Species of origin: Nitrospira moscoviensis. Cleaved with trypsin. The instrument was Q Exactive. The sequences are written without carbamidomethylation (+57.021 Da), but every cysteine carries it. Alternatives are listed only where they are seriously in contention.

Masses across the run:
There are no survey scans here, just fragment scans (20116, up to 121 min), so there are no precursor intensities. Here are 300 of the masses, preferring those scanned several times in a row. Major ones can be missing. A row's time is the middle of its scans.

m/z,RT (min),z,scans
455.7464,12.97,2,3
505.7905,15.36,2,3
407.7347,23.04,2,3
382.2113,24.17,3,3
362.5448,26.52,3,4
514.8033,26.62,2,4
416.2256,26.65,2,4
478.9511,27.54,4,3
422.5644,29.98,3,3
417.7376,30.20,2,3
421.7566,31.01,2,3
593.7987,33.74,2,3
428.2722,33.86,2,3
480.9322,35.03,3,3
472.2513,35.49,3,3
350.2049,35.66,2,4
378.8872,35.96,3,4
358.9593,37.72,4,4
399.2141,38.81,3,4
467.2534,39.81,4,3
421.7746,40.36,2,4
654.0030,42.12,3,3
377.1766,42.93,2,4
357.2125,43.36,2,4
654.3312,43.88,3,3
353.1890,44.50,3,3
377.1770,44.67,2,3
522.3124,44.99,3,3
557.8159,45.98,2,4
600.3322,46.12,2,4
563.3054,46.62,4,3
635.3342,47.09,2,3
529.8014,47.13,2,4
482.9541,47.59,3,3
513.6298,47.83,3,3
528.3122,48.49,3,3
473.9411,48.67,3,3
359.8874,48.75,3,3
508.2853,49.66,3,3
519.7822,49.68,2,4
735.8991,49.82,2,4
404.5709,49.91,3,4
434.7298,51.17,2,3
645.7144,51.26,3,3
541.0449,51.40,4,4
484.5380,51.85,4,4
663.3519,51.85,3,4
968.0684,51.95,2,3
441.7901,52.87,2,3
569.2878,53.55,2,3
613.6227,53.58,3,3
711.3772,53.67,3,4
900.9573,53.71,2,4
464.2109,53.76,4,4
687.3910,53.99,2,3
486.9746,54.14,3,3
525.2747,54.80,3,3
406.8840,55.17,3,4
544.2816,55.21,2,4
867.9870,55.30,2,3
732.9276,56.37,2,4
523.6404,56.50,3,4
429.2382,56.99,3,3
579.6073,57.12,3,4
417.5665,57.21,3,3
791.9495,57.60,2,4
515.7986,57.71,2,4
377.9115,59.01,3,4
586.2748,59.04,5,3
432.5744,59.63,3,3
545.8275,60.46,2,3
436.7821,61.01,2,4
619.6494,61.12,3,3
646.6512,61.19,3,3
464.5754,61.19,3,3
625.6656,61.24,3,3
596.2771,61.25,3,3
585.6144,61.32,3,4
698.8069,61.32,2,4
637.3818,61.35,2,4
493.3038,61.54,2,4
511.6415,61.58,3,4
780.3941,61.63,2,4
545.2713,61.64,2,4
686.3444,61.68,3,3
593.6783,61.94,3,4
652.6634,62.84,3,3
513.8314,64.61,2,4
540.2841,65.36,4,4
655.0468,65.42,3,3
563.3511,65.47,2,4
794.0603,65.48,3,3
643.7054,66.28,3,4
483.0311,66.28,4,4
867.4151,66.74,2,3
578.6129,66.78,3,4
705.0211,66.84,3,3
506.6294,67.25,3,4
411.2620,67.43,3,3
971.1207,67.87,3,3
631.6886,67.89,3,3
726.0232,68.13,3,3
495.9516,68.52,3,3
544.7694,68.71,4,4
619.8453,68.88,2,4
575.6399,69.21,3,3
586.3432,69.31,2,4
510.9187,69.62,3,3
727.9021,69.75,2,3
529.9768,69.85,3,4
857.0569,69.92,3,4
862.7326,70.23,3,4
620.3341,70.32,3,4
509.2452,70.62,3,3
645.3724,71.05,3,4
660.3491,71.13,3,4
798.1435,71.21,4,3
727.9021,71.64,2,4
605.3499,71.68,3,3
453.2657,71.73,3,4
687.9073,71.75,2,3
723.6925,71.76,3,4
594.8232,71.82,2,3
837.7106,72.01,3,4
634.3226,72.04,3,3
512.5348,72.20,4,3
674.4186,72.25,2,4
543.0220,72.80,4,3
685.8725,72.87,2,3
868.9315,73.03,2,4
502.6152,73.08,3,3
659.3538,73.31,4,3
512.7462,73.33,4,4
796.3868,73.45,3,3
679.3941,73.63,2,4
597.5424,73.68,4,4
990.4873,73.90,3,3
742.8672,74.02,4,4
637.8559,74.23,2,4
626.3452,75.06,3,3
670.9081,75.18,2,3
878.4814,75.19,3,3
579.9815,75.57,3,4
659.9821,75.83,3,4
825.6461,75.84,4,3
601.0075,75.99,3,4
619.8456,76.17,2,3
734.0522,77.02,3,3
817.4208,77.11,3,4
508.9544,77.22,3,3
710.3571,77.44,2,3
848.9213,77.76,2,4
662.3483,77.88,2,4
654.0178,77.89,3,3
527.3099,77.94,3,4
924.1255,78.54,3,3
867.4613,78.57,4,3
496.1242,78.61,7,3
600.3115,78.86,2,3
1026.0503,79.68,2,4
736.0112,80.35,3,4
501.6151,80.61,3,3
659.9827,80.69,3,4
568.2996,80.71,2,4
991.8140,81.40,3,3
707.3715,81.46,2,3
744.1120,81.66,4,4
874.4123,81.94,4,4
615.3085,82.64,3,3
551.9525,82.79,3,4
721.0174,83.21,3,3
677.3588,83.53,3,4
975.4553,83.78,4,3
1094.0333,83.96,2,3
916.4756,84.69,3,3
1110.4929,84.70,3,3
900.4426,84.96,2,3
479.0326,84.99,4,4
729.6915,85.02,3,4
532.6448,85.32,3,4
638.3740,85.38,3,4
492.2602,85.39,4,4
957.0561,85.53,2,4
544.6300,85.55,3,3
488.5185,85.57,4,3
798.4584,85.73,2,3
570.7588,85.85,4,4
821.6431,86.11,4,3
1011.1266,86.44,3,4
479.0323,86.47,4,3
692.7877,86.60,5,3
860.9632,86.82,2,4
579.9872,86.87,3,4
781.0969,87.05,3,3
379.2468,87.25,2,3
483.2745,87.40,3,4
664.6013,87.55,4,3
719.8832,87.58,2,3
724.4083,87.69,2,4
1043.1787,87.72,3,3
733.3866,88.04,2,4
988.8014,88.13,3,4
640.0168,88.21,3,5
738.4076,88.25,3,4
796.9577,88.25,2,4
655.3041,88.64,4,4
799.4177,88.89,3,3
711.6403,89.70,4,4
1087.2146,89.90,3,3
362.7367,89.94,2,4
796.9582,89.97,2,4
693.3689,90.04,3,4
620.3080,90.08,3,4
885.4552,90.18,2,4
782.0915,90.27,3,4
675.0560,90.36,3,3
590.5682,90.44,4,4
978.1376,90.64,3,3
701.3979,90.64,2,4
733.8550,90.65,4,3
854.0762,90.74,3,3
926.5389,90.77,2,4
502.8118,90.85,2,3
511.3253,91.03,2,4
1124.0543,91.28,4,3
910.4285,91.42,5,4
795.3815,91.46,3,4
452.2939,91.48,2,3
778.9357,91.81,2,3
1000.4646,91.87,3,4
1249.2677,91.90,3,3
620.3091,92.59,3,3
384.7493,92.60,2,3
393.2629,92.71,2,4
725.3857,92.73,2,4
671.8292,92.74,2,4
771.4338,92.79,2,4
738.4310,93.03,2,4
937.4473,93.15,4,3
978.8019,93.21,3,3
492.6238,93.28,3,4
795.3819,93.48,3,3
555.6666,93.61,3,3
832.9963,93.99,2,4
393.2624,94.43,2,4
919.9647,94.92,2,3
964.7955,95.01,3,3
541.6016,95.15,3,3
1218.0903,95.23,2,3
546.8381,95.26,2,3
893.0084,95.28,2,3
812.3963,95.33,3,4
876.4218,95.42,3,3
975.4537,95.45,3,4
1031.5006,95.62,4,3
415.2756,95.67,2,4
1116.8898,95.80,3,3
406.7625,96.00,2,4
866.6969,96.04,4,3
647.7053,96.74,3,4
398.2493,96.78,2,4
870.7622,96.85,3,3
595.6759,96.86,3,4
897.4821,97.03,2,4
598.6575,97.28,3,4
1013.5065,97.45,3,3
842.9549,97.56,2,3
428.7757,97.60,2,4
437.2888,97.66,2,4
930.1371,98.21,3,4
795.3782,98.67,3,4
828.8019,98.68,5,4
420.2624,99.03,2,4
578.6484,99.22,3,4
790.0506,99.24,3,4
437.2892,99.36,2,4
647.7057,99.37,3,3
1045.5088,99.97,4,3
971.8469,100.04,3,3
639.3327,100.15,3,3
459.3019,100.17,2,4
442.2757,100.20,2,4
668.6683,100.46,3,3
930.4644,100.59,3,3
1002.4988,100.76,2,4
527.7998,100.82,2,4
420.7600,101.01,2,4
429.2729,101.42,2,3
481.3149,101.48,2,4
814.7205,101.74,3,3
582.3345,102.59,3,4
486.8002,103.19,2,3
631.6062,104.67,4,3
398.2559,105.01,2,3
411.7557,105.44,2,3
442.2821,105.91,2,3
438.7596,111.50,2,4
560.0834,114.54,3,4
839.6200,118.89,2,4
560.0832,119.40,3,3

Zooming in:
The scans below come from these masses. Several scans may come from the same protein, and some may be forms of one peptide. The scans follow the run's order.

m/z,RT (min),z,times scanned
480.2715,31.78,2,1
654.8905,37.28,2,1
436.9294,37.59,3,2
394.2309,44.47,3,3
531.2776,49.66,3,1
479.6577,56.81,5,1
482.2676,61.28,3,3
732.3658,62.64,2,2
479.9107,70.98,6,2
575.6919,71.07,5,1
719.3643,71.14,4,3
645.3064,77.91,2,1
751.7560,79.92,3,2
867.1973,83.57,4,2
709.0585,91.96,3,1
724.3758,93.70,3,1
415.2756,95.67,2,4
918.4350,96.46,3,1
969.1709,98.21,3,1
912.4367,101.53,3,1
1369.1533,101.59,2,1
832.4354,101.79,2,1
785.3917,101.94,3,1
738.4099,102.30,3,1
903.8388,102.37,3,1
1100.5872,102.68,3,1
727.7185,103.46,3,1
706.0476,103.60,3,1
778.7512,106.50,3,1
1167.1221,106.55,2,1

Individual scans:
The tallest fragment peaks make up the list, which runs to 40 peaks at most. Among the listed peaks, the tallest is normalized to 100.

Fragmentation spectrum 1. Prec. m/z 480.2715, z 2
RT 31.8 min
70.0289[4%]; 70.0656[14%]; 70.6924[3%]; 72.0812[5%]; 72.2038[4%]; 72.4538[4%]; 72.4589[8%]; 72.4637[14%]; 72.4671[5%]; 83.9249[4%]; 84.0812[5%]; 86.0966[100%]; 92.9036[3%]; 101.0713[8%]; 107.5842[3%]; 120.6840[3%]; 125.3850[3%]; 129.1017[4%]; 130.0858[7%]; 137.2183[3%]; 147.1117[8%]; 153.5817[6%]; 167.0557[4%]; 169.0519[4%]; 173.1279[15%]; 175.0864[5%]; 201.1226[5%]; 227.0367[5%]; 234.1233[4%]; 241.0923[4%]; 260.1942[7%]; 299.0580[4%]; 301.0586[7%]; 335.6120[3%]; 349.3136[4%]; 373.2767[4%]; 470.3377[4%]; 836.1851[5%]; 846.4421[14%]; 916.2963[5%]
Peak identities: immonium L/I = 86.0966 | a2+ = 173.1279 | y7+ = 846.4421 | immonium Q = 101.0713 | y1+ = 147.1117 | y1-NH3+ = 130.0858 | y2+ = 260.1942 | b2+ = 201.1226 | immonium K-NH3 = 84.0812 | y1-H2O+ = 129.1017 | y3+ = 373.2767
Best match: LSQEELIK
Estimated probability: 99%
From: Multifunctional fusion protein (rplJL, A0A0K2G9H7)

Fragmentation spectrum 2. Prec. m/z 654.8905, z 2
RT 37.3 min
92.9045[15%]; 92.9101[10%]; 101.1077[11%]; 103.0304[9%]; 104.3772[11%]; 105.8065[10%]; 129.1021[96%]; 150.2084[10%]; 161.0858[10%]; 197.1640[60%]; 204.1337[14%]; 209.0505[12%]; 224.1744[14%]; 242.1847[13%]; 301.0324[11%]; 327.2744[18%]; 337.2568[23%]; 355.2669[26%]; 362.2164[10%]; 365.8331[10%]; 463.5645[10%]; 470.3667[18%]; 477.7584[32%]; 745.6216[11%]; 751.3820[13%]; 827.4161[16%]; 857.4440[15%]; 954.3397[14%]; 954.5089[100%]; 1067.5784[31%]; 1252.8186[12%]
Peak identities: y8+ = 954.5089 | y1-H2O+ = 129.1021 | y8++ = 477.7584 | b3+ = 355.2669 | b3-H2O+ = 337.2568 | a3+ = 327.2744 | b2-H2O+ = 224.1744 | y2+ = 204.1337 | b2+ = 242.1847 | internal PWVRPD = 751.3820 | a1+ = 101.1077
Best match: KILPWVRPDGK
Estimated probability: 90%
From: S-adenosylmethionine synthase (metK, A0A0K2G880)

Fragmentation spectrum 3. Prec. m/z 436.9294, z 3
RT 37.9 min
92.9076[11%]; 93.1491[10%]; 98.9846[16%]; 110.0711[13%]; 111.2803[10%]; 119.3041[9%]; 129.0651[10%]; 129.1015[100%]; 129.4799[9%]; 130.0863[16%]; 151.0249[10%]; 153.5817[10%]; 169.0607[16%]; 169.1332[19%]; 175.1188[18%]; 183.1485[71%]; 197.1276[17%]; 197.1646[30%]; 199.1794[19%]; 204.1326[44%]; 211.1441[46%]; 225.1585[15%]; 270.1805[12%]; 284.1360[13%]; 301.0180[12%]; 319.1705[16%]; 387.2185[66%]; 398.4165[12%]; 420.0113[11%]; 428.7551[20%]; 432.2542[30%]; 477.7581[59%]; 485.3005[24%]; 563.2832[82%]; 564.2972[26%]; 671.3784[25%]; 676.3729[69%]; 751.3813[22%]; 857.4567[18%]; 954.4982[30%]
Peak identities: y1-H2O+ = 129.1015 | y8++ = 477.7581 | y2+ = 204.1326 | y6+ = 671.3784 | internal PWVRPD = 751.3813 | b3-H2O++ = 169.1332 | y7+ = 857.4567 | y1-NH3+ = 130.0863 | b2-NH3+ = 225.1585
Best match: KILPWVRPDGK
Estimated probability: 90%
From: S-adenosylmethionine synthase (metK, A0A0K2G880)

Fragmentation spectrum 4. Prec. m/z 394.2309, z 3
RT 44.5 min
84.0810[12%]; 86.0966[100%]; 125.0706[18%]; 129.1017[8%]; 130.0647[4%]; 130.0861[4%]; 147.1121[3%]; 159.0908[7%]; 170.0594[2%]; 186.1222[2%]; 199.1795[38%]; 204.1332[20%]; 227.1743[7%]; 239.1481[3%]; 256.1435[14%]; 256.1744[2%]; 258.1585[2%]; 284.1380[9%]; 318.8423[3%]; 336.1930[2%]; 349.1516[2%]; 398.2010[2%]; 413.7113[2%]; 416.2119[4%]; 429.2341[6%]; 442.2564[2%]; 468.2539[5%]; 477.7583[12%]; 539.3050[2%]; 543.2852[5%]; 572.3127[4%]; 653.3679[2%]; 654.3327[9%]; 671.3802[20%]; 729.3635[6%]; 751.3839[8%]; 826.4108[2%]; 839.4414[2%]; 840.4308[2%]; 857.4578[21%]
Compared with scan 3, the neutral mass is about 128.10 Da lighter. Shared peaks include scan 3's y2+, y6+, y7+ and y8++.
Peak identities: immonium L/I = 86.0966 | a2+ = 199.1795 | y7+ = 857.4578 | y6+ = 671.3802 | y2+ = 204.1332 | internal PW-CO = 256.1435 | immonium K-NH3 = 84.0810 | y8++ = 477.7583 | internal PW = 284.1380 | y1-H2O+ = 129.1017 | internal PWVRPD = 751.3839 | immonium W = 159.0908 | b2+ = 227.1743 | y7++ = 429.2341 | internal VRPD = 468.2539 | y5+ = 572.3127 | y1-NH3+ = 130.0861 | y4+ = 416.2119 | y8+++ = 318.8423 | y1+ = 147.1121 | y2-H2O+ = 186.1222 | internal VR = 256.1744 | internal WVR = 442.2564 | y4-H2O+ = 398.2010 | y7-NH3+ = 840.4308 | y6++ = 336.1930 | y6-H2O+ = 653.3679 | y7-H2O+ = 839.4414 | internal PWVR = 539.3050
Best match: ILPWVRPDGK
Estimated probability: 99%
From: S-adenosylmethionine synthase (metK, A0A0K2G880)

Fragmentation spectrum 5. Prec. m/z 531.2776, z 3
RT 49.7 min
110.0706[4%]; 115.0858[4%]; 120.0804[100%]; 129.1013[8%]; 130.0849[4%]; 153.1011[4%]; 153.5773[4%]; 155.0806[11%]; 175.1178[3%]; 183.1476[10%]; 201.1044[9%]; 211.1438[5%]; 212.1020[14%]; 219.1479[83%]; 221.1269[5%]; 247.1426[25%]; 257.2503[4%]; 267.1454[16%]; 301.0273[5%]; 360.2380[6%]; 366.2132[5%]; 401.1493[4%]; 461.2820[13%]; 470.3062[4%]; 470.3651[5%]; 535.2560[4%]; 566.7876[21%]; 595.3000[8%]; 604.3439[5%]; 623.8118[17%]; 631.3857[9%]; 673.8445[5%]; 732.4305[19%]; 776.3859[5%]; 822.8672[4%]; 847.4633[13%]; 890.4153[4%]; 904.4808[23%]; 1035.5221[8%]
Peak identities: immonium F = 120.0804 | a2+ = 219.1479 | b2+ = 247.1426 | y9+ = 904.4808 | y11++ = 566.7876 | y7+ = 732.4305 | y13++ = 623.8118 | internal GGP = 212.1020 | y4+ = 461.2820 | y8+ = 847.4633 | internal GP = 155.0806 | y6+ = 631.3857 | y12++ = 595.3000 | y10+ = 1035.5221 | y1-H2O+ = 129.1013 | y3+ = 360.2380 | internal PMGD = 401.1493 | y1-NH3+ = 130.0849
Best match: FVVGGPMGDTGLTGRK
Estimated probability: 99%
From: S-adenosylmethionine synthase (metK, A0A0K2G880)

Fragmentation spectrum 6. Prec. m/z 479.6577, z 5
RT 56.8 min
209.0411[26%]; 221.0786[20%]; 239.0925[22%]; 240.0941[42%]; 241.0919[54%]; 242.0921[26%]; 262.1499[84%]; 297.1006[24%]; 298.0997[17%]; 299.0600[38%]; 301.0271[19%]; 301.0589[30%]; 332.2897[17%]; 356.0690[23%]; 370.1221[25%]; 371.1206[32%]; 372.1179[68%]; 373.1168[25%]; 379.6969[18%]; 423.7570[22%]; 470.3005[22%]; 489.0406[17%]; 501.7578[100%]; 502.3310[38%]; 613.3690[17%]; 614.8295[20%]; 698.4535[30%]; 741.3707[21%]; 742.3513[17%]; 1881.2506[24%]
Peak identities: y9++ = 501.7578 | y2+ = 262.1499 | y7-NH3+ = 741.3707 | y7++ = 379.6969
Best match: KHGIQDLFIDPKPFAGRPDSR
Estimated probability: 60%
From: Phosphoribosylglycinamide formyltransferase (purN, A0A0K2G999), if the peptide is right

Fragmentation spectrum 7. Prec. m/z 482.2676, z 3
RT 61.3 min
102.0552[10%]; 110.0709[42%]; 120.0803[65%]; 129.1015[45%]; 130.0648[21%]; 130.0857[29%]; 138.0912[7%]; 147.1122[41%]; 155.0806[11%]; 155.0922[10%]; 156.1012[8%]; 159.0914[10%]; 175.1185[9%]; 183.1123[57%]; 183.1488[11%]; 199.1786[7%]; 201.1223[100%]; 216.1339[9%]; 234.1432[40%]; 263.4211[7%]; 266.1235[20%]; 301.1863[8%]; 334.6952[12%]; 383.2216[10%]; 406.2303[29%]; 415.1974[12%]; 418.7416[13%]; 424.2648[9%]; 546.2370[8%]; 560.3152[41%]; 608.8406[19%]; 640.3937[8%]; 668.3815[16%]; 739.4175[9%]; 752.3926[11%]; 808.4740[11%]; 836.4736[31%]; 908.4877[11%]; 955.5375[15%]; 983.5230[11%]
Peak identities: a2+ = 201.1223 | immonium F = 120.0803 | y1-H2O+ = 129.1015 | y1+ = 147.1122 | y10++ = 560.3152 | y2+ = 234.1432 | y11+++ = 406.2303 | y1-NH3+ = 130.0857 | y11++ = 608.8406 | internal PG = 155.0806 | a1+ = 102.0552 | internal PGLR = 424.2648 | y2-H2O+ = 216.1339
Best match: EVPGLRPFPAFSK
Estimated probability: 90%
From: Dyp-type peroxidase (NITMOv2_0083, A0A0K2G6G9)

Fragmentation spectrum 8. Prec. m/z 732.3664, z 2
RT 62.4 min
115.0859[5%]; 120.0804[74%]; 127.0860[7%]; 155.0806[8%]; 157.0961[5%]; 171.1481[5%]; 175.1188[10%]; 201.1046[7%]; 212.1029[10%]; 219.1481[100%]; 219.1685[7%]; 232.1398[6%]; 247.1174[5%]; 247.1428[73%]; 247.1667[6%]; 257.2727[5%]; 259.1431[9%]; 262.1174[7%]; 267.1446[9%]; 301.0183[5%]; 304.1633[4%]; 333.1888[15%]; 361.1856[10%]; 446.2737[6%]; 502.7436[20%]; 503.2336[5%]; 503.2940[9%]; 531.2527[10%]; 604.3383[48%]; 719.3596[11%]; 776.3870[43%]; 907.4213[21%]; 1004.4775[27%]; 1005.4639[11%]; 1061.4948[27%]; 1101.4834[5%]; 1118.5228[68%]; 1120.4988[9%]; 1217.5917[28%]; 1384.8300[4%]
Relative to scan 5, this peptide measures about 128.09 Da lighter. The peaks in common include scan 5's b2+. Moved by the same mass: that scan's y3+ to 232.1398 (y2+ here), y4+ to 333.1888 (y3+ here), y6+ to 503.2940 (y5+ here), y7+ to 604.3383 (y6+ here), y8+ to 719.3596 (y7+ here).
Peak identities: a2+ = 219.1481 | immonium F = 120.0804 | b2+ = 247.1428 | y12+ = 1118.5228 | y6+ = 604.3383 | y8+ = 776.3870 | y13+ = 1217.5917 | y10+ = 1004.4775 | y11+ = 1061.4948 | y9+ = 907.4213 | y10++ = 502.7436 | y3+ = 333.1888 | y7+ = 719.3596 | y11++ = 531.2527 | internal GGP = 212.1029 | y1+ = 175.1188 | y5+ = 503.2940 | internal GP = 155.0806 | internal GP-CO = 127.0860 | y2+ = 232.1398 | y4+ = 446.2737 | internal VG = 157.0961 | y12-NH3+ = 1101.4834
Best match: FVVGGPMGDTGLTGR
Estimated probability: 99%
From: S-adenosylmethionine synthase (metK, A0A0K2G880)

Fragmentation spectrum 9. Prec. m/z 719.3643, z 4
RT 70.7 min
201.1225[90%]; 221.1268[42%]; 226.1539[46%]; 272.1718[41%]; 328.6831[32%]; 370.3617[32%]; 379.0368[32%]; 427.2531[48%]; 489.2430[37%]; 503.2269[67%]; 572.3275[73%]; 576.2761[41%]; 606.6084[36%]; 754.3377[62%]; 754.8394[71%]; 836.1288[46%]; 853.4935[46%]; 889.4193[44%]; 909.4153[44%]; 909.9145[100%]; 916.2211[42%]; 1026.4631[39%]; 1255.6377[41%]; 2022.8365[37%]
Peak identities: b17-NH3++ = 909.9145 | y4+ = 572.3275 | b13++ M+1 = 754.8394 | b13+++ = 503.2269 | b13++ = 754.3377 | y7++ = 427.2531 | y7+ = 853.4935 | b8+ = 889.4193 | b17-H2O++ = 909.4153 | b9+ = 1026.4631
Best match: GNDRGELFHQTHDIAGSVSPALHLFR
Estimated probability: 60%
From: Dyp-type peroxidase (NITMOv2_0083, A0A0K2G6G9), if the peptide is right

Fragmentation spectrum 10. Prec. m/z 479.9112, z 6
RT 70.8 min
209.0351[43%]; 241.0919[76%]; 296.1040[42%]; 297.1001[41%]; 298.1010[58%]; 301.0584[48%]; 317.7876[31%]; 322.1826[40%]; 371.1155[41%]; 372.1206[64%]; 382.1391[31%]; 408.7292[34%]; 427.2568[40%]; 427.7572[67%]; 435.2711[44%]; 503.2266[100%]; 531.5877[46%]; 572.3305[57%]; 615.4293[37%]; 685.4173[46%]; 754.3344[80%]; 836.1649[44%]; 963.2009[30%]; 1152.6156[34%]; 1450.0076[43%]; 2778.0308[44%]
Peak identities: b13+++ = 503.2266 | b13++ = 754.3344 | y4+ = 572.3305 | y5+ = 685.4173 | y3+ = 435.2711 | y7++ = 427.2568 | y2+ = 322.1826
Best match: GNDRGELFHQTHDIAGSVSPALHLFR
Estimated probability: 60%
From: Dyp-type peroxidase (NITMOv2_0083, A0A0K2G6G9), if the peptide is right

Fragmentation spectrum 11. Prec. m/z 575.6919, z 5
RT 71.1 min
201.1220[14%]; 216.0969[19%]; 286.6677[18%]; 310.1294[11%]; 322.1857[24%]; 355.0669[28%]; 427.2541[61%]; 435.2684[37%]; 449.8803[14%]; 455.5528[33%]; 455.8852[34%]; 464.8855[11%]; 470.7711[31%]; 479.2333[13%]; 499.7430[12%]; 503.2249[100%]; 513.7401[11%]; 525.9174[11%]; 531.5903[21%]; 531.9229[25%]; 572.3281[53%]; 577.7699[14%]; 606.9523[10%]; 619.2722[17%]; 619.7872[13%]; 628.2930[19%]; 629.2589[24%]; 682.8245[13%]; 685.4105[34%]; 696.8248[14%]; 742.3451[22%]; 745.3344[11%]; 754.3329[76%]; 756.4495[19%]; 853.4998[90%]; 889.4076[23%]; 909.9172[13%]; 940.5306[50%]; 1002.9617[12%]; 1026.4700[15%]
Peak identities: b13+++ = 503.2249 | y7+ = 853.4998 | b13++ = 754.3329 | y7++ = 427.2541 | y4+ = 572.3281 | y8+ = 940.5306 | y3+ = 435.2684 | y5+ = 685.4105 | y8++ = 470.7711 | y2+ = 322.1857 | b6+ = 629.2589 | b8+ = 889.4076 | b7+ = 742.3451 | y6+ = 756.4495 | internal AGS = 216.0969 | b11++ = 628.2930 | y4++ = 286.6677 | b9+ = 1026.4700 | b10++ = 577.7699 | b12++ = 696.8248 | b17-NH3++ = 909.9172 | b19-NH3++ = 1002.9617 | b9++ = 513.7401 | b12+++ = 464.8855 | b13-H2O++ = 745.3344
Best match: GNDRGELFHQTHDIAGSVSPALHLFR
Estimated probability: 99%
From: Dyp-type peroxidase (NITMOv2_0083, A0A0K2G6G9)

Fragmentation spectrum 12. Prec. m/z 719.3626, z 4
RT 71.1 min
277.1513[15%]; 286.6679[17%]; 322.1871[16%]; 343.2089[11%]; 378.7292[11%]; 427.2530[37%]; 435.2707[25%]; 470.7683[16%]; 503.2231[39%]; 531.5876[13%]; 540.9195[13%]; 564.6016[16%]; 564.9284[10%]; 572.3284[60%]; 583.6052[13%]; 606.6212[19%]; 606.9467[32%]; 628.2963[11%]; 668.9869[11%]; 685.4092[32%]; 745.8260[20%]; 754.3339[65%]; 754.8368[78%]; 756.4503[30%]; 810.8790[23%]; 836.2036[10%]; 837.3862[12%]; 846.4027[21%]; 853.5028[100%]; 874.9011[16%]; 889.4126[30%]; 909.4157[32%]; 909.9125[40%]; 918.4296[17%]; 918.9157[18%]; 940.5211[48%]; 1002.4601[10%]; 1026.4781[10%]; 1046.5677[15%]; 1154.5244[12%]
The same neutral mass as scan 11, at another charge and at about the same time. Shared peaks include that scan's y4+, y4++, y5+, y6+, y7+, y7++, y8+ and y8++.
Peak identities: y7+ = 853.5028 | b13++ M+1 = 754.8368 | b13++ = 754.3339 | y4+ = 572.3284 | y8+ = 940.5211 | b17-NH3++ = 909.9125 | b13+++ = 503.2231 | y7++ = 427.2530 | y5+ = 685.4092 | b17-H2O++ = 909.4157 | y6+ = 756.4503 | b8+ = 889.4126 | y3+ = 435.2707 | b14++ = 810.8790 | b15++ = 846.4027 | b13-NH3++ = 745.8260 | b17++ = 918.4296 | y4++ = 286.6679 | y8++ = 470.7683 | y2+ = 322.1871 | b15+++ = 564.6016 | b16++ = 874.9011 | b16+++ = 583.6052 | b14+++ = 540.9195 | b15-H2O++ = 837.3862 | b10+ = 1154.5244 | b11++ = 628.2963 | y6++ = 378.7292 | y5++ = 343.2089 | b9+ = 1026.4781 | b19-H2O++ = 1002.4601
Best match: GNDRGELFHQTHDIAGSVSPALHLFR
Estimated probability: 99%
From: Dyp-type peroxidase (NITMOv2_0083, A0A0K2G6G9)

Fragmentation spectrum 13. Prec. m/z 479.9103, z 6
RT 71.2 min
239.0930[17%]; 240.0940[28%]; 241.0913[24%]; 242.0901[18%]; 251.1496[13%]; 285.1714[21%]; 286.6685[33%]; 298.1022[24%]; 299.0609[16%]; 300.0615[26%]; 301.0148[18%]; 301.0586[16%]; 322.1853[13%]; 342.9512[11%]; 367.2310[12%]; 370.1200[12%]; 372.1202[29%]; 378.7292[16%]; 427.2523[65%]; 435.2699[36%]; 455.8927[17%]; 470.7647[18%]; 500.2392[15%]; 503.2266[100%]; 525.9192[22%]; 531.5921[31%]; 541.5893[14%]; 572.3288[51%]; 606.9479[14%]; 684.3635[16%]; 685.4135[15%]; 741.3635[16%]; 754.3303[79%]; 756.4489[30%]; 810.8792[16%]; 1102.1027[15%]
The same neutral mass as scan 12, in a different charge state and at about the same time. Recurring here: that scan's y3+, y4+, y4++, y5+, y6+, y6++, y7++ and y8++.
Peak identities: b13+++ = 503.2266 | b13++ = 754.3303 | y7++ = 427.2523 | y4+ = 572.3288 | y3+ = 435.2699 | y4++ = 286.6685 | y6+ = 756.4489 | y7+++ = 285.1714 | y8++ = 470.7647 | y6++ = 378.7292 | b14++ = 810.8792 | y5+ = 685.4135 | internal LH = 251.1496 | y2+ = 322.1853
Best match: GNDRGELFHQTHDIAGSVSPALHLFR
Estimated probability: 90%
From: Dyp-type peroxidase (NITMOv2_0083, A0A0K2G6G9)

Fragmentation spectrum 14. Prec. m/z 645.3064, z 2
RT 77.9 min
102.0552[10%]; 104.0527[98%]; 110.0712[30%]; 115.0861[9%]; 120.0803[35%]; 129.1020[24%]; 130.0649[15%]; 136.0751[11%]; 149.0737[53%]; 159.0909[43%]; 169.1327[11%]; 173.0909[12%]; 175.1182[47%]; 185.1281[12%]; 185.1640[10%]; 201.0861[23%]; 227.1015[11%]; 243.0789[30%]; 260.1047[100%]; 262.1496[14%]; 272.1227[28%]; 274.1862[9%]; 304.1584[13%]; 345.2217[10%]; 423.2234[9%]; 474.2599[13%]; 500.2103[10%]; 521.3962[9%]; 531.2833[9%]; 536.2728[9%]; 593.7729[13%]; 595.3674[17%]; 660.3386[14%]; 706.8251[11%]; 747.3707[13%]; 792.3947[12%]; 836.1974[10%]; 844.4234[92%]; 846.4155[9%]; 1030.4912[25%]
Peak identities: b2+ = 260.1047 | immonium M = 104.0527 | y7+ = 844.4234 | y1+ = 175.1182 | immonium W = 159.0909 | b2-NH3+ = 243.0789 | y8+ = 1030.4912 | y5+ = 660.3386 | y4+ = 474.2599 | y6+ = 747.3707 | y3+ = 345.2217 | immonium E = 102.0552 | internal PSWE = 500.2103
Best match: MQWPSWEIGR
Estimated probability: 99%
From: Zinc metalloprotease (NITMOv2_0527, A0A0K2G7N7)

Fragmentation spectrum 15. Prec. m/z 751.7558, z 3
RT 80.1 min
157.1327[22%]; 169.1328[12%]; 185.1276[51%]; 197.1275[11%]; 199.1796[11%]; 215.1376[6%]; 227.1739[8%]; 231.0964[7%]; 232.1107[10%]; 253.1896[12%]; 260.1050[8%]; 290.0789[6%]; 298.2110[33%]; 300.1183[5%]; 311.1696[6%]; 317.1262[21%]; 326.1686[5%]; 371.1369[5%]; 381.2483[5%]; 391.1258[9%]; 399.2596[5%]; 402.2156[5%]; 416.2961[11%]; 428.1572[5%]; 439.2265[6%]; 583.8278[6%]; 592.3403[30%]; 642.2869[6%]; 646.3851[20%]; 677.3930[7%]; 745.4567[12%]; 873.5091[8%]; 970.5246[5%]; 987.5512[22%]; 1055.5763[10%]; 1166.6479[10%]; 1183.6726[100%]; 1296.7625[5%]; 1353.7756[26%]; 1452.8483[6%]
Peak identities: y10+ = 1183.6726 | b2+ = 185.1276 | b3+ = 298.2110 | y10++ = 592.3403 | y12+ = 1353.7756 | y8+ = 987.5512 | a2+ = 157.1327 | internal CVG = 317.1262 | y5+ = 646.3851 | y6+ = 745.4567 | internal PV-CO = 169.1328 | internal PV = 197.1275 | y3+ = 416.2961 | internal IL-CO = 199.1796 | y10-NH3+ = 1166.6479 | internal CV-CO = 232.1107 | internal TEC = 391.1258 | internal IL = 227.1739 | internal CV = 260.1050 | y7+ = 873.5091 | internal TE = 231.0964 | y12++ = 677.3930 | y13+ = 1452.8483 | internal LT = 215.1376 | internal EC = 290.0789 | internal PVN = 311.1696 | y10-NH3++ = 583.8278 | internal PVNQ = 439.2265 | y11+ = 1296.7625 | internal AILT = 399.2596 | y8-NH3+ = 970.5246
Best match: LAILTECVGLPVNQVTELRK
Estimated probability: 98%
From: Multifunctional fusion protein (rplJL, A0A0K2G9H7)

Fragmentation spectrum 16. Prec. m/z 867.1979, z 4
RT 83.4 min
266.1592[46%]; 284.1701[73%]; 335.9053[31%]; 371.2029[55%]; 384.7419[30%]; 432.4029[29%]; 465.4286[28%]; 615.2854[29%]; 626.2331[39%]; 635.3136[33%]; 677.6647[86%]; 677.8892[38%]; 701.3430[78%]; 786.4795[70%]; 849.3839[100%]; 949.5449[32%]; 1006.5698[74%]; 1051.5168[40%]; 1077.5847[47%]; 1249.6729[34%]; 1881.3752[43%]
Peak identities: b19+++ = 677.6647 | b20+++ = 701.3430 | y10+ = 1006.5698 | y8+ = 786.4795 | y11+ = 1077.5847 | b20++ = 1051.5168 | y13+ = 1249.6729 | y9+ = 949.5449 | y8-H2O++ = 384.7419
Best match: HGAELIRDGQTVLTHCNAGALATAGYGTALGVIR at M+2
Estimated probability: 60%
From: Methylthioribose-1-phosphate isomerase (mtnA, A0A0K2GCA0), if the peptide is right

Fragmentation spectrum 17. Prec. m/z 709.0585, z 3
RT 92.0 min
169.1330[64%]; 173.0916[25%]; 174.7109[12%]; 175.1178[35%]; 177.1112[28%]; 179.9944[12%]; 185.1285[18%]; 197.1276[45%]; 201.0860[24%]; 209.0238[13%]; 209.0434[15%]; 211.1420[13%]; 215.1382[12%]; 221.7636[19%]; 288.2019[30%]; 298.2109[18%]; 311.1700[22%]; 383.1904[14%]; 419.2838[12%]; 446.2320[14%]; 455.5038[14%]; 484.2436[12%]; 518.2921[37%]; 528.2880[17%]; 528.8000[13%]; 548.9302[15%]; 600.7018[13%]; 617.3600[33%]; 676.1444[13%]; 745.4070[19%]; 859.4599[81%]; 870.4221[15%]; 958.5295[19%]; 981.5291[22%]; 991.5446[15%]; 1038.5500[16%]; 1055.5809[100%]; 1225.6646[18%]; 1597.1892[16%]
Compared with scan 15, this peptide measures about 128.09 Da lighter. The peaks in common include scan 15's b2+ and b3+. Shifted by that mass: that scan's y3+ to 288.2019 (y2+ here), y5+ to 518.2921 (y4+ here), y6+ to 617.3600 (y5+ here), y8+ to 859.4599 (y7+ here), y10+ to 1055.5809 (y9+ here).
Peak identities: y9+ = 1055.5809 | y7+ = 859.4599 | internal PV-CO = 169.1330 | internal PV = 197.1276 | y4+ = 518.2921 | y1+ = 175.1178 | y5+ = 617.3600 | y2+ = 288.2019 | internal PVN = 311.1700 | y8+ = 958.5295 | b3+ = 298.2109 | b2+ = 185.1285 | y9++ = 528.2880 | y9-NH3+ = 1038.5500 | internal LP = 211.1420 | internal LT = 215.1382
Best match: LAILTECVGLPVNQVTELR
Estimated probability: 99%
From: Multifunctional fusion protein (rplJL, A0A0K2G9H7)

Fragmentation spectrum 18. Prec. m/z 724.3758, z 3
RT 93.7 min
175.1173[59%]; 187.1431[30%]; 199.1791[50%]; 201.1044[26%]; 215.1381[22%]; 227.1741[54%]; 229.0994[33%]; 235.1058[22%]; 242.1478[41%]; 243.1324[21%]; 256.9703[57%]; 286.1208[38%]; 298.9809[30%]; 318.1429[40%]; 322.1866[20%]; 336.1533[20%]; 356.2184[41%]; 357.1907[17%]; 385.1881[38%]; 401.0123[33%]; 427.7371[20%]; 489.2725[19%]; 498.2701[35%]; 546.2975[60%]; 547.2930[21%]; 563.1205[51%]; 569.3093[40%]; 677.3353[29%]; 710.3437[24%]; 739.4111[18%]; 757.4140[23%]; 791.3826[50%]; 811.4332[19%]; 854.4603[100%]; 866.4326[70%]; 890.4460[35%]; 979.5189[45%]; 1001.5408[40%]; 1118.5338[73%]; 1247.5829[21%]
Peak identities: y11+ = 1118.5338 | y6+ = 546.2975 | y1+ = 175.1173 | y8+ = 791.3826 | b2+ = 242.1478 | internal PGMVLA = 569.3093 | internal PGM = 286.1208 | internal PGMV = 385.1881 | internal PGMVL = 498.2701 | y9+ = 890.4460 | y7+ = 677.3353 | y12+ = 1247.5829 | y5+ = 489.2725 | b7+ = 739.4111
Best match: LQPGMVLAIEPMVNMGGSAVR at M+1
Estimated probability: 99%
From: Methionine aminopeptidase (map, A0A0K2G9K7)

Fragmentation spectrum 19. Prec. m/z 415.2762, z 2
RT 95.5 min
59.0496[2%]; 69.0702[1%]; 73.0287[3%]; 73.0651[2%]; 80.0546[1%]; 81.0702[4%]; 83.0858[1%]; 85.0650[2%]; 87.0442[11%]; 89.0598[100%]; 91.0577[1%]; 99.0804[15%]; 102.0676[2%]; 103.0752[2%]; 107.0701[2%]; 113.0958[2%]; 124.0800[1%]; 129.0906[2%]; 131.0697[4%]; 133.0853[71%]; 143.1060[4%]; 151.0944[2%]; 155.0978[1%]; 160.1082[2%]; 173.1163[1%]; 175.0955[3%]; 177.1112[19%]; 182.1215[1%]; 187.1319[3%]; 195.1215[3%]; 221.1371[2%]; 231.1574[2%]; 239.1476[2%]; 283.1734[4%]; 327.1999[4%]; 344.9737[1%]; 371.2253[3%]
Peak identities: no assignments
Best match: VKVSLVGK
Estimated probability: 40%
From: Putative Transcriptional regulator ModE (NITMOv2_1525, A0A0K2GAI8), if the peptide is right

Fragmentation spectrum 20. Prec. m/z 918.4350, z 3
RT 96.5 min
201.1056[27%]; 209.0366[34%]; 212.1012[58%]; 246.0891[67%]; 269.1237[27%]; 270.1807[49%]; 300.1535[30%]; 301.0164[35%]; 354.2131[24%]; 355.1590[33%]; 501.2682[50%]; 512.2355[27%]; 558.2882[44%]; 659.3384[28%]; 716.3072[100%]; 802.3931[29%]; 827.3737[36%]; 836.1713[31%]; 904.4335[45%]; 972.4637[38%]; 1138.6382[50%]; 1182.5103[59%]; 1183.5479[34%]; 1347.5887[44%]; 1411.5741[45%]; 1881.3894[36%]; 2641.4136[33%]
Peak identities: y11+ = 1182.5103 | y4+ = 501.2682 | b3+ = 270.1807 | y9+ = 904.4335 | y5+ = 558.2882 | internal PEQ = 355.1590 | internal LDA = 300.1535 | y6+ = 659.3384 | internal GPN = 269.1237
Best match: VGLLDADLYGPNIPMMM[Oxidation]GSTTGPEQK at M+2
Estimated probability: 35%
Lower-ranked matches: VGLLDADLYGPNIPMM[Oxidation]MGSTTGPEQK at M+2 [15%]
The site of the modification is ambiguous.
From: Iron-sulfur cluster carrier protein (mrp, A0A0K2GD16), if the peptide is right

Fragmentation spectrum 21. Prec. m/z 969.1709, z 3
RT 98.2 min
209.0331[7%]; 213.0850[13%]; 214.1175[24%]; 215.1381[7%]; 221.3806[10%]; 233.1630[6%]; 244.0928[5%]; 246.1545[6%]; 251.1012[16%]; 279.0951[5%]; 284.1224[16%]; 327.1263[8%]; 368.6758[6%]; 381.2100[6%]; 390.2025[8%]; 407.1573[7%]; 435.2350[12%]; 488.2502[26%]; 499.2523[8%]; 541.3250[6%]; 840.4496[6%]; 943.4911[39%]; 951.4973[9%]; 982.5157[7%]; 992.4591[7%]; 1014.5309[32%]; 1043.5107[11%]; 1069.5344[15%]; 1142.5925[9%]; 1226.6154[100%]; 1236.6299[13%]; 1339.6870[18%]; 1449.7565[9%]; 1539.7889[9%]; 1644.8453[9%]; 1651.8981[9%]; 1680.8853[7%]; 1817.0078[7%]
Peak identities: y11+ = 1226.6154 | y8+ = 943.4911 | y9+ = 1014.5309 | b2+ = 214.1175 | y12+ = 1339.6870 | internal PDA = 284.1224 | b10+ = 1069.5344 | internal PD = 213.0850 | y14+ = 1539.7889 | b14-H2O+ = 1449.7565 | b5+ = 499.2523 | b9+ = 982.5157 | internal LT = 215.1381 | internal PVSP = 381.2100 | b16++ = 840.4496
Best match: NVADVMRPVSPSLTVLPDAPVIQAMER
Estimated probability: 90%
From: Zinc metalloprotease (NITMOv2_0527, A0A0K2G7N7)

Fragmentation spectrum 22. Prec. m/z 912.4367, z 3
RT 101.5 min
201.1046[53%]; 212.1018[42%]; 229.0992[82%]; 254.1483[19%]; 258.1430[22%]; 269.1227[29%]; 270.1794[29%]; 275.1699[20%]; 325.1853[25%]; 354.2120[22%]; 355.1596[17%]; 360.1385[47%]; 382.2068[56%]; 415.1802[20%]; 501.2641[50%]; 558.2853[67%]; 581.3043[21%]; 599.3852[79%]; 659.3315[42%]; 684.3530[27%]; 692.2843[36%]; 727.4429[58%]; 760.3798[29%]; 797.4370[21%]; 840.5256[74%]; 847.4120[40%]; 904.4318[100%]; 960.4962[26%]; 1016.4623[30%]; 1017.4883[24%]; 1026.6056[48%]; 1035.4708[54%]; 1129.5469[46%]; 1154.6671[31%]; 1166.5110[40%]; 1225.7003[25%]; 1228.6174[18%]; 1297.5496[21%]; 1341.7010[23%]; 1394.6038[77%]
Peak identities: y9+ = 904.4318 | internal PM = 229.0992 | y13+ = 1394.6038 | y5+ = 558.2853 | internal GPNI = 382.2068 | y10+ = 1035.4708 | internal PM-CO = 201.1046 | y4+ = 501.2641 | internal PMM = 360.1385 | internal PN = 212.1018 | y6+ = 659.3315 | y11+ = 1166.5110 | y8+ = 847.4120 | y7+ = 760.3798 | b3+ = 270.1794 | internal GPN = 269.1227 | b7+ = 684.3530 | b9+ = 960.4962 | internal PNI = 325.1853 | b13+ = 1341.7010 | y2-NH3+ = 258.1430 | y12+ = 1297.5496 | b8+ = 797.4370 | internal LDAD = 415.1802 | y2+ = 275.1699 | b12+ = 1228.6174 | internal PEQ = 355.1596
Best match: VGLLDADLYGPNIPMMMGSTTGPEQK
Estimated probability: 99%
From: Iron-sulfur cluster carrier protein (mrp, A0A0K2GD16)
Likely also present: DKEGFDPGAVIPGVQAQWIQPLTIR/3 at m/z 912.49, with y5+ = 599.3852 | b6+ = 692.2843 | y6+ = 727.4429 | y7+ = 840.5256 | b10+ = 1016.4623 | y8+ = 1026.6056 | b11+ = 1129.5469 | y9+ = 1154.6671 | y10+ = 1225.7003

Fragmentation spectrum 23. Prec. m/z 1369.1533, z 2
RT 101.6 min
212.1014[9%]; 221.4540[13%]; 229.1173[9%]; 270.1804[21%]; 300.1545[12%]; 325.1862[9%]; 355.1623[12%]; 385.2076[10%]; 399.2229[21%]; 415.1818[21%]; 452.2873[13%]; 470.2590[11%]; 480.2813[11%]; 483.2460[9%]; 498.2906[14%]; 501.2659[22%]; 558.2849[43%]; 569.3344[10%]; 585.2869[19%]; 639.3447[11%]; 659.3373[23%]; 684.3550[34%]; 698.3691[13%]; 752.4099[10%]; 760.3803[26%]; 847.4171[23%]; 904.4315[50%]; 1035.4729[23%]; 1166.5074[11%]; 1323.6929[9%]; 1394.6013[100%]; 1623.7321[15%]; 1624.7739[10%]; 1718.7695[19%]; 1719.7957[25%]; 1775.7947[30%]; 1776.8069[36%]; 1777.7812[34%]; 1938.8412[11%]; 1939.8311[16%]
Peak identities: y13+ = 1394.6013 | y9+ = 904.4315 | y5+ = 558.2849 | y17+ M+1 = 1776.8069 | b7+ = 684.3550 | y17+ = 1775.7947 | y7+ = 760.3803 | y8+ = 847.4171 | y10+ = 1035.4729 | y6+ = 659.3373 | y4+ = 501.2659 | b3+ = 270.1804 | internal LDAD = 415.1818 | internal GLLD = 399.2229 | y16+ = 1718.7695 | y18+ M+1 = 1939.8311 | b5+ = 498.2906 | internal PEQ = 355.1623 | internal LDA = 300.1545 | y11+ = 1166.5074 | b5-H2O+ = 480.2813 | y18+ = 1938.8412 | b6+ = 569.3344 | internal PNI = 325.1862 | internal PN = 212.1014 | internal LD = 229.1173 | b13-H2O+ = 1323.6929
Best match: VGLLDADLYGPNIPMMMGSTTGPEQK at M+2
Estimated probability: 98%
From: Iron-sulfur cluster carrier protein (mrp, A0A0K2GD16)

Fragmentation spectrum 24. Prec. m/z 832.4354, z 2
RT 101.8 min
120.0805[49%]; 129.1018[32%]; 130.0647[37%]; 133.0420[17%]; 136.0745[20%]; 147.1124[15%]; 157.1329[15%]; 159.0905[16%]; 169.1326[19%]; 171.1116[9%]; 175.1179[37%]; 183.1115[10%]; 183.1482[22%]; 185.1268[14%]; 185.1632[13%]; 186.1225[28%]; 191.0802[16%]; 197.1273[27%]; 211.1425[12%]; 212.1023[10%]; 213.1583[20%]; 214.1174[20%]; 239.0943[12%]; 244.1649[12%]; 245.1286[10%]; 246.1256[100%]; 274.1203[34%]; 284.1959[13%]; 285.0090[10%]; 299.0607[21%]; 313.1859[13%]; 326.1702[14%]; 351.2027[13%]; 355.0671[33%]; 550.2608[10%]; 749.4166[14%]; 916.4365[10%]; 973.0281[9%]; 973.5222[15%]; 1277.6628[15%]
Peak identities: a2+ = 246.1256 | immonium F = 120.0805 | b2+ = 274.1203 | y1-H2O+ = 129.1018 | a1+ = 133.0420 | y13+ = 1277.6628 | y1+ = 147.1124 | y7+ = 749.4166 | y3+ = 351.2027 | internal ILG = 284.1959
Best match: CILGGSDVLGIIDGFK
Estimated probability: 90%
From: Pyrophosphate--fructose 6-phosphate 1-phosphotransferase (pfp, A0A0K2GGX4)

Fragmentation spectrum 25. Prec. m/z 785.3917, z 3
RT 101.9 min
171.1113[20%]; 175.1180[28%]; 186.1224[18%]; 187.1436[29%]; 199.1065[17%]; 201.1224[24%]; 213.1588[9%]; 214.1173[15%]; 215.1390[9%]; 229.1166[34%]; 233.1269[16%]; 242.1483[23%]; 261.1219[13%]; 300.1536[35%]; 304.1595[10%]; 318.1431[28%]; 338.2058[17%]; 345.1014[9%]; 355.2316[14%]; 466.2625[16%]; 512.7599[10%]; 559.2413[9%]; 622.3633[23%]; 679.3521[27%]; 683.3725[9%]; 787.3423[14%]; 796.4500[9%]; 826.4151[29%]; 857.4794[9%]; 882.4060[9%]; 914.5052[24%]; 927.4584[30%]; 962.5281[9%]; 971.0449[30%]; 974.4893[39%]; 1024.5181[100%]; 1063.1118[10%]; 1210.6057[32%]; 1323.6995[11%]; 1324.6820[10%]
Peak identities: y9+ = 1024.5181 | y8+ = 927.4584 | y7+ = 826.4151 | a2+ = 187.1436 | y1+ = 175.1180 | internal PYG = 318.1431 | y6+ = 679.3521 | b7+ = 787.3423 | y9++ = 512.7599 | internal DND = 345.1014 | b2+ = 215.1390 | b5+ = 559.2413 | b8-H2O+ = 882.4060
Best match: TIDNDLDLPYGIPTFGFQTAR
Estimated probability: 90%
From: Pyrophosphate--fructose 6-phosphate 1-phosphotransferase (pfp, A0A0K2GGX4)

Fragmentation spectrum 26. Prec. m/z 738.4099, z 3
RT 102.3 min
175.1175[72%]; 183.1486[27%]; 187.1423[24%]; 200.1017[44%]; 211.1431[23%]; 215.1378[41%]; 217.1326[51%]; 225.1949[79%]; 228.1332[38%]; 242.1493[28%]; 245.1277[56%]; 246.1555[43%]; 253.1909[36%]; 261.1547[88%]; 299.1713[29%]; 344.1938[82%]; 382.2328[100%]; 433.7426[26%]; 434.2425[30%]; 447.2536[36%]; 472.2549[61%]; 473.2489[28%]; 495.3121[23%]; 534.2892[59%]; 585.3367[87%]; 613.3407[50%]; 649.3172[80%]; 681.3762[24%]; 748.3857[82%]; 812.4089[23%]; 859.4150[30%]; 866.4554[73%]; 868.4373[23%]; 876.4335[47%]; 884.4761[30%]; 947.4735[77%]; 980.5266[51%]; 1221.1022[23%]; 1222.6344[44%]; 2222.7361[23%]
Peak identities: y3+ = 261.1547 | internal PFVQI = 585.3367 | internal PFV = 344.1938 | y8+ = 748.3857 | y7+ = 649.3172 | y10+ = 947.4735 | internal PFVQ = 472.2549 | y6+ = 534.2892 | y9+ = 876.4335 | y5+ = 447.2536 | y9-NH3+ = 859.4150 | internal VAQ = 299.1713 | y14++ = 681.3762
Best match: GIPFVQIPTTLVAQVDSSVGGK
Estimated probability: 90%
From: 3-dehydroquinate synthase (aroB, A0A0K2G9M9)

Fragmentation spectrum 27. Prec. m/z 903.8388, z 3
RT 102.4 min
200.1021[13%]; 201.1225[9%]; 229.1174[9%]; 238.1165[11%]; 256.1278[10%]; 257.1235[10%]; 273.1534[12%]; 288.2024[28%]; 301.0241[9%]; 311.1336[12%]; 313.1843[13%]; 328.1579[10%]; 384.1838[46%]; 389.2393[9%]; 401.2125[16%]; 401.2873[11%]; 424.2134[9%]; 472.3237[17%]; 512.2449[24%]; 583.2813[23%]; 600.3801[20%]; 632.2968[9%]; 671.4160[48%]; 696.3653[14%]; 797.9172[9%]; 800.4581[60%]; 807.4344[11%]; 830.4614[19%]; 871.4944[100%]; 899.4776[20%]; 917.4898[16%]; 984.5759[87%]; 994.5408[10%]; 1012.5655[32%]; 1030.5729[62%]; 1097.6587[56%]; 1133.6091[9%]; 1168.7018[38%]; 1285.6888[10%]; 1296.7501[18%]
Peak identities: y8+ = 871.4944 | y9+ = 984.5759 | b10+ = 1030.5729 | y7+ = 800.4581 | y10+ = 1097.6587 | y6+ = 671.4160 | internal PSAQ = 384.1838 | y11+ = 1168.7018 | b10-H2O+ = 1012.5655 | y2+ = 288.2024 | internal PSAQQ = 512.2449 | internal PSAQQA = 583.2813 | b9-H2O+ = 899.4776 | y5+ = 600.3801 | b8+ = 830.4614 | y12+ = 1296.7501 | y4+ = 472.3237 | b9+ = 917.4898 | internal QAL = 313.1843 | internal AQ = 200.1021 | y3+ = 401.2873 | internal PSA-H2O = 238.1165 | internal QQ = 257.1235 | b13+ = 1285.6888 | internal PSA = 256.1278 | internal AQQ = 328.1579 | b16-H2O++ = 797.9172 | internal SL = 201.1225
Best match: KLEASTSLSIPSAQQALLAEAQAILR
Estimated probability: 99%
From: Methylthioribose-1-phosphate isomerase (mtnA, A0A0K2GCA0)

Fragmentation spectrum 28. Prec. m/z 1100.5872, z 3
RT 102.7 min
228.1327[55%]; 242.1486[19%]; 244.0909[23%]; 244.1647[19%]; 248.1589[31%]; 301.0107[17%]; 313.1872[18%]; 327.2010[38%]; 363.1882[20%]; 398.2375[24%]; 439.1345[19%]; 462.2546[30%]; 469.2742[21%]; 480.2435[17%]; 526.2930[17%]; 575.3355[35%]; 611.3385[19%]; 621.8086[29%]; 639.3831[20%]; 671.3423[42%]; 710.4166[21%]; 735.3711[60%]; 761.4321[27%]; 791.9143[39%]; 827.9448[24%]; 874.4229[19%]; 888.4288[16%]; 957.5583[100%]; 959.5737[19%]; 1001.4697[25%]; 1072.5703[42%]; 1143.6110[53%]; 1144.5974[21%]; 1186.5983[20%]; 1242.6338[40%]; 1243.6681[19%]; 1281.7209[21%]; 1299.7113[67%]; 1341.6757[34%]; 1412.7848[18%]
Peak identities: y9+ = 957.5583 | y13+ = 1299.7113 | b14++ = 735.3711 | b2+ = 228.1327 | y11+ = 1143.6110 | y10+ = 1072.5703 | b13++ = 671.3423 | b15++ = 791.9143 | b3+ = 327.2010 | y5+ = 575.3355 | b13+ = 1341.6757 | y2+ = 248.1589 | y4+ = 462.2546 | b12++ = 621.8086 | y7+ = 761.4321 | b4+ = 398.2375 | b8+ = 710.4166 | b5+ = 469.2742 | y3+ = 363.1882 | b7+ = 639.3831 | internal QL = 242.1486 | y14+ = 1412.7848 | internal QLA = 313.1872 | b6+ = 526.2930
Best match: NIVAAGLADKCEVQLAYAIGVADPVSVLVDTK
Estimated probability: 99%
From: S-adenosylmethionine synthase (metK, A0A0K2G880)

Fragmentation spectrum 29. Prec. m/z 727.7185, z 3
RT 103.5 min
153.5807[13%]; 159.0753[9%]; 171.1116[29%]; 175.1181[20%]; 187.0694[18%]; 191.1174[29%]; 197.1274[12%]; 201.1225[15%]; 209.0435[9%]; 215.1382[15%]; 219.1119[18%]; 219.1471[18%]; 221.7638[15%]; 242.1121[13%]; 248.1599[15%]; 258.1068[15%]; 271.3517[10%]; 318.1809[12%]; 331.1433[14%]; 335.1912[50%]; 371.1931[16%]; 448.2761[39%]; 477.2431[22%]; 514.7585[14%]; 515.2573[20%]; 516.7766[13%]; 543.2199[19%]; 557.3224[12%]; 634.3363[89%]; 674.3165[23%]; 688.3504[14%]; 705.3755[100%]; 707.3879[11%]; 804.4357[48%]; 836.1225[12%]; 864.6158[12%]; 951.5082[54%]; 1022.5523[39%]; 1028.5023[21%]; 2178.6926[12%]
Peak identities: y7+ = 705.3755 | y6+ = 634.3363 | y9+ = 951.5082 | y3+ = 335.1912 | y8+ = 804.4357 | y10+ = 1022.5523 | y4+ = 448.2761 | b2+ = 171.1116 | internal AF-CO = 191.1174 | b6+ = 674.3165 | b10-H2O+ = 1028.5023 | b5-H2O+ = 543.2199 | internal GE = 187.0694 | internal AF = 219.1119 | internal AGEI = 371.1931 | y2+ = 248.1599 | internal TI = 215.1382 | internal AGE = 258.1068 | internal IS = 201.1225 | y7-NH3+ = 688.3504 | b3+ = 331.1433 | internal AFV = 318.1809 | internal TI-H2O = 197.1274 | internal TG = 159.0753
Best match: VACETILTTGIAFVAGEISTK
Estimated probability: 99%
From: S-adenosylmethionine synthase (metK, A0A0K2G880)

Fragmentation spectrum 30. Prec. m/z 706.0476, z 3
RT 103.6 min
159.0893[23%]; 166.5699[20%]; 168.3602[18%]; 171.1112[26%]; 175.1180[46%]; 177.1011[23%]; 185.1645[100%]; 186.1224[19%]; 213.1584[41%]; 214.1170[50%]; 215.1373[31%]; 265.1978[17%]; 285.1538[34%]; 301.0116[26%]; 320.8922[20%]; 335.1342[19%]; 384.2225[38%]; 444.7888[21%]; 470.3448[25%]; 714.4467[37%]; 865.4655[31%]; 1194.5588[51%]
Peak identities: no assignments
Best match: unassigned

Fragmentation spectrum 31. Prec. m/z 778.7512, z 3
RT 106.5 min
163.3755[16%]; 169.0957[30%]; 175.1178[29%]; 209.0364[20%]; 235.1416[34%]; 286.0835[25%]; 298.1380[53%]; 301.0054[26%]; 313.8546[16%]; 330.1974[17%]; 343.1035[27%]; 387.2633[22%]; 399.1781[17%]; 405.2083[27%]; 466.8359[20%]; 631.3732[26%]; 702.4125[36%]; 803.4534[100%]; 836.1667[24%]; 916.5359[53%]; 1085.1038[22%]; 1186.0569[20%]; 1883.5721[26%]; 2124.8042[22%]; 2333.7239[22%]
Peak identities: y7+ = 803.4534 | y8+ = 916.5359 | internal PAE = 298.1380 | y6+ = 702.4125 | a2+ = 235.1416 | internal PA = 169.0957 | y1+ = 175.1178 | y3+ = 405.2083 | y5+ = 631.3732
Best match: VYNPAFDVTPAELITAIITER at M+1
Estimated probability: 90%
From: Methylthioribose-1-phosphate isomerase (mtnA, A0A0K2GCA0)

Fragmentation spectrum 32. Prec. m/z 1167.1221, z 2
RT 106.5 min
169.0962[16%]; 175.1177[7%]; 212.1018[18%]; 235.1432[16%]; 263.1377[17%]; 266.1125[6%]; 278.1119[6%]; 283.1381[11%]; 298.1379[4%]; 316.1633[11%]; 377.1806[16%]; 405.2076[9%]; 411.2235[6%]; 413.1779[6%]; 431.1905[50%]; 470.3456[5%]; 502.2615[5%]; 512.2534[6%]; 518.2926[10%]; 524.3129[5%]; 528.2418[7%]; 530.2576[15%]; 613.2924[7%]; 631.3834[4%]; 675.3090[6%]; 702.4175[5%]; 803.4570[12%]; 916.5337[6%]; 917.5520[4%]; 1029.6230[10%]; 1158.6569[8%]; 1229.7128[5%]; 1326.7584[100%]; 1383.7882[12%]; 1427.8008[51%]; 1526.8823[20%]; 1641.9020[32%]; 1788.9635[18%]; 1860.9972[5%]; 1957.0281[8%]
Peak identities: y12+ = 1326.7584 | y13+ = 1427.8008 | internal PAFD = 431.1905 | y15+ = 1641.9020 | y14+ = 1526.8823 | y16+ = 1788.9635 | internal NP = 212.1018 | b2+ = 263.1377 | a2+ = 235.1432 | internal PA = 169.0962 | b3+ = 377.1806 | internal PAFDV = 530.2576 | y7+ = 803.4570 | internal PAF = 316.1633 | internal NPA = 283.1381 | y9+ = 1029.6230 | y4+ = 518.2926 | y3+ = 405.2076 | y10+ = 1158.6569 | y18+ = 1957.0281 | y1+ = 175.1177 | b5-NH3+ = 528.2418 | y8+ = 916.5337 | internal YN = 278.1119 | b6-NH3+ = 675.3090 | internal PAEL = 411.2235 | y11+ = 1229.7128 | y6+ = 702.4175 | y5+ = 631.3834 | internal PAE = 298.1379
Best match: VYNPAFDVTPAELITAIITER
Estimated probability: 99%
From: Methylthioribose-1-phosphate isomerase (mtnA, A0A0K2GCA0)

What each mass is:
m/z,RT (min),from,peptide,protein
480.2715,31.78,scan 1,LSQEELIK,rplJL
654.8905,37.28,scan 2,KILPWVRPDGK,metK
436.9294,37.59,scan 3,KILPWVRPDGK,metK
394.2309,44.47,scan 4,ILPWVRPDGK,metK
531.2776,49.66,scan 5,FVVGGPMGDTGLTGRK,metK
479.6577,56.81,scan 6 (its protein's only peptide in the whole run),KHGIQDLFIDPKPFAGRPDSR (uncertain),"purN, if the peptide is right (rests on one peptide)"
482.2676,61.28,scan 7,EVPGLRPFPAFSK,Dyp-type peroxidase (A0A0K2G6G9)
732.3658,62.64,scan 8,FVVGGPMGDTGLTGR,metK
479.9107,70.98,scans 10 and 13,GNDRGELFHQTHDIAGSVSPALHLFR,Dyp-type peroxidase (A0A0K2G6G9)
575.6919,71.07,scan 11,GNDRGELFHQTHDIAGSVSPALHLFR,Dyp-type peroxidase (A0A0K2G6G9)
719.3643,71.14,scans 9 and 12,GNDRGELFHQTHDIAGSVSPALHLFR,Dyp-type peroxidase (A0A0K2G6G9)
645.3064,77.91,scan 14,MQWPSWEIGR,Zinc metalloprotease (A0A0K2G7N7)
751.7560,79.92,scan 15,LAILTECVGLPVNQVTELRK,rplJL
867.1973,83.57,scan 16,HGAELIRDGQTVLTHCNAGALATAGYGTALGVIR at M+2 (uncertain),"mtnA, if the peptide is right"
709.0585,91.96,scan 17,LAILTECVGLPVNQVTELR,rplJL
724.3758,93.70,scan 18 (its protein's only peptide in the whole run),LQPGMVLAIEPMVNMGGSAVR at M+1,map (rests on one peptide)
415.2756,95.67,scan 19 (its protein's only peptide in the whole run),VKVSLVGK (only a guess),"Putative Transcriptional regulator ModE (A0A0K2GAI8), if the peptide is right (rests on one peptide)"
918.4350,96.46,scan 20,VGLLDADLYGPNIPMMM[Oxidation]GSTTGPEQK at M+2 (only a guess),"mrp, if the peptide is right"
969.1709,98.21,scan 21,NVADVMRPVSPSLTVLPDAPVIQAMER,Zinc metalloprotease (A0A0K2G7N7)
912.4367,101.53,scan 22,VGLLDADLYGPNIPMMMGSTTGPEQK,mrp
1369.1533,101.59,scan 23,VGLLDADLYGPNIPMMMGSTTGPEQK at M+2,mrp
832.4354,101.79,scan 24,CILGGSDVLGIIDGFK,pfp
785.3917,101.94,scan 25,TIDNDLDLPYGIPTFGFQTAR,pfp
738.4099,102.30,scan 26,GIPFVQIPTTLVAQVDSSVGGK,aroB
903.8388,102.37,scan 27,KLEASTSLSIPSAQQALLAEAQAILR,mtnA
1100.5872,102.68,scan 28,NIVAAGLADKCEVQLAYAIGVADPVSVLVDTK,metK
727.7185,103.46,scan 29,VACETILTTGIAFVAGEISTK,metK
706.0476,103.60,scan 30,not assigned,-
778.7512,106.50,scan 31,VYNPAFDVTPAELITAIITER at M+1,mtnA
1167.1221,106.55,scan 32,VYNPAFDVTPAELITAIITER,mtnA

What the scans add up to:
- Scans 1, 15 and 17: 3 peptides of Multifunctional fusion protein (rplJL, A0A0K2G9H7). These scans cover residues 22-41 and 186-193 of its 312 residues.
- Scans 2, 3, 4, 5, 8, 28 and 29: 6 peptides of S-adenosylmethionine synthase (metK, A0A0K2G880). These scans cover residues 41-61, 152-162, 228-243 and 282-313 of its 382 residues.
- Scans 7, 11, 12 and 13: 2 peptides of Dyp-type peroxidase (NITMOv2_0083, A0A0K2G6G9). These scans cover residues 60-72 and 90-115 of its 294 residues. Scans 9 and 10 may belong here too.
- Scans 14 and 21: 2 peptides of Zinc metalloprotease (NITMOv2_0527, A0A0K2G7N7). These scans cover residues 1-10 and 322-348 of its 385 residues.
- Scans 24 and 25: 2 peptides of Pyrophosphate--fructose 6-phosphate 1-phosphotransferase (pfp, A0A0K2GGX4). These scans cover residues 31-46 and 135-155 of its 416 residues.
- Scans 27, 31 and 32: 2 peptides of Methylthioribose-1-phosphate isomerase (mtnA, A0A0K2GCA0). These scans cover residues 104-129 and 309-329 of its 342 residues. Scan 16 may belong here too.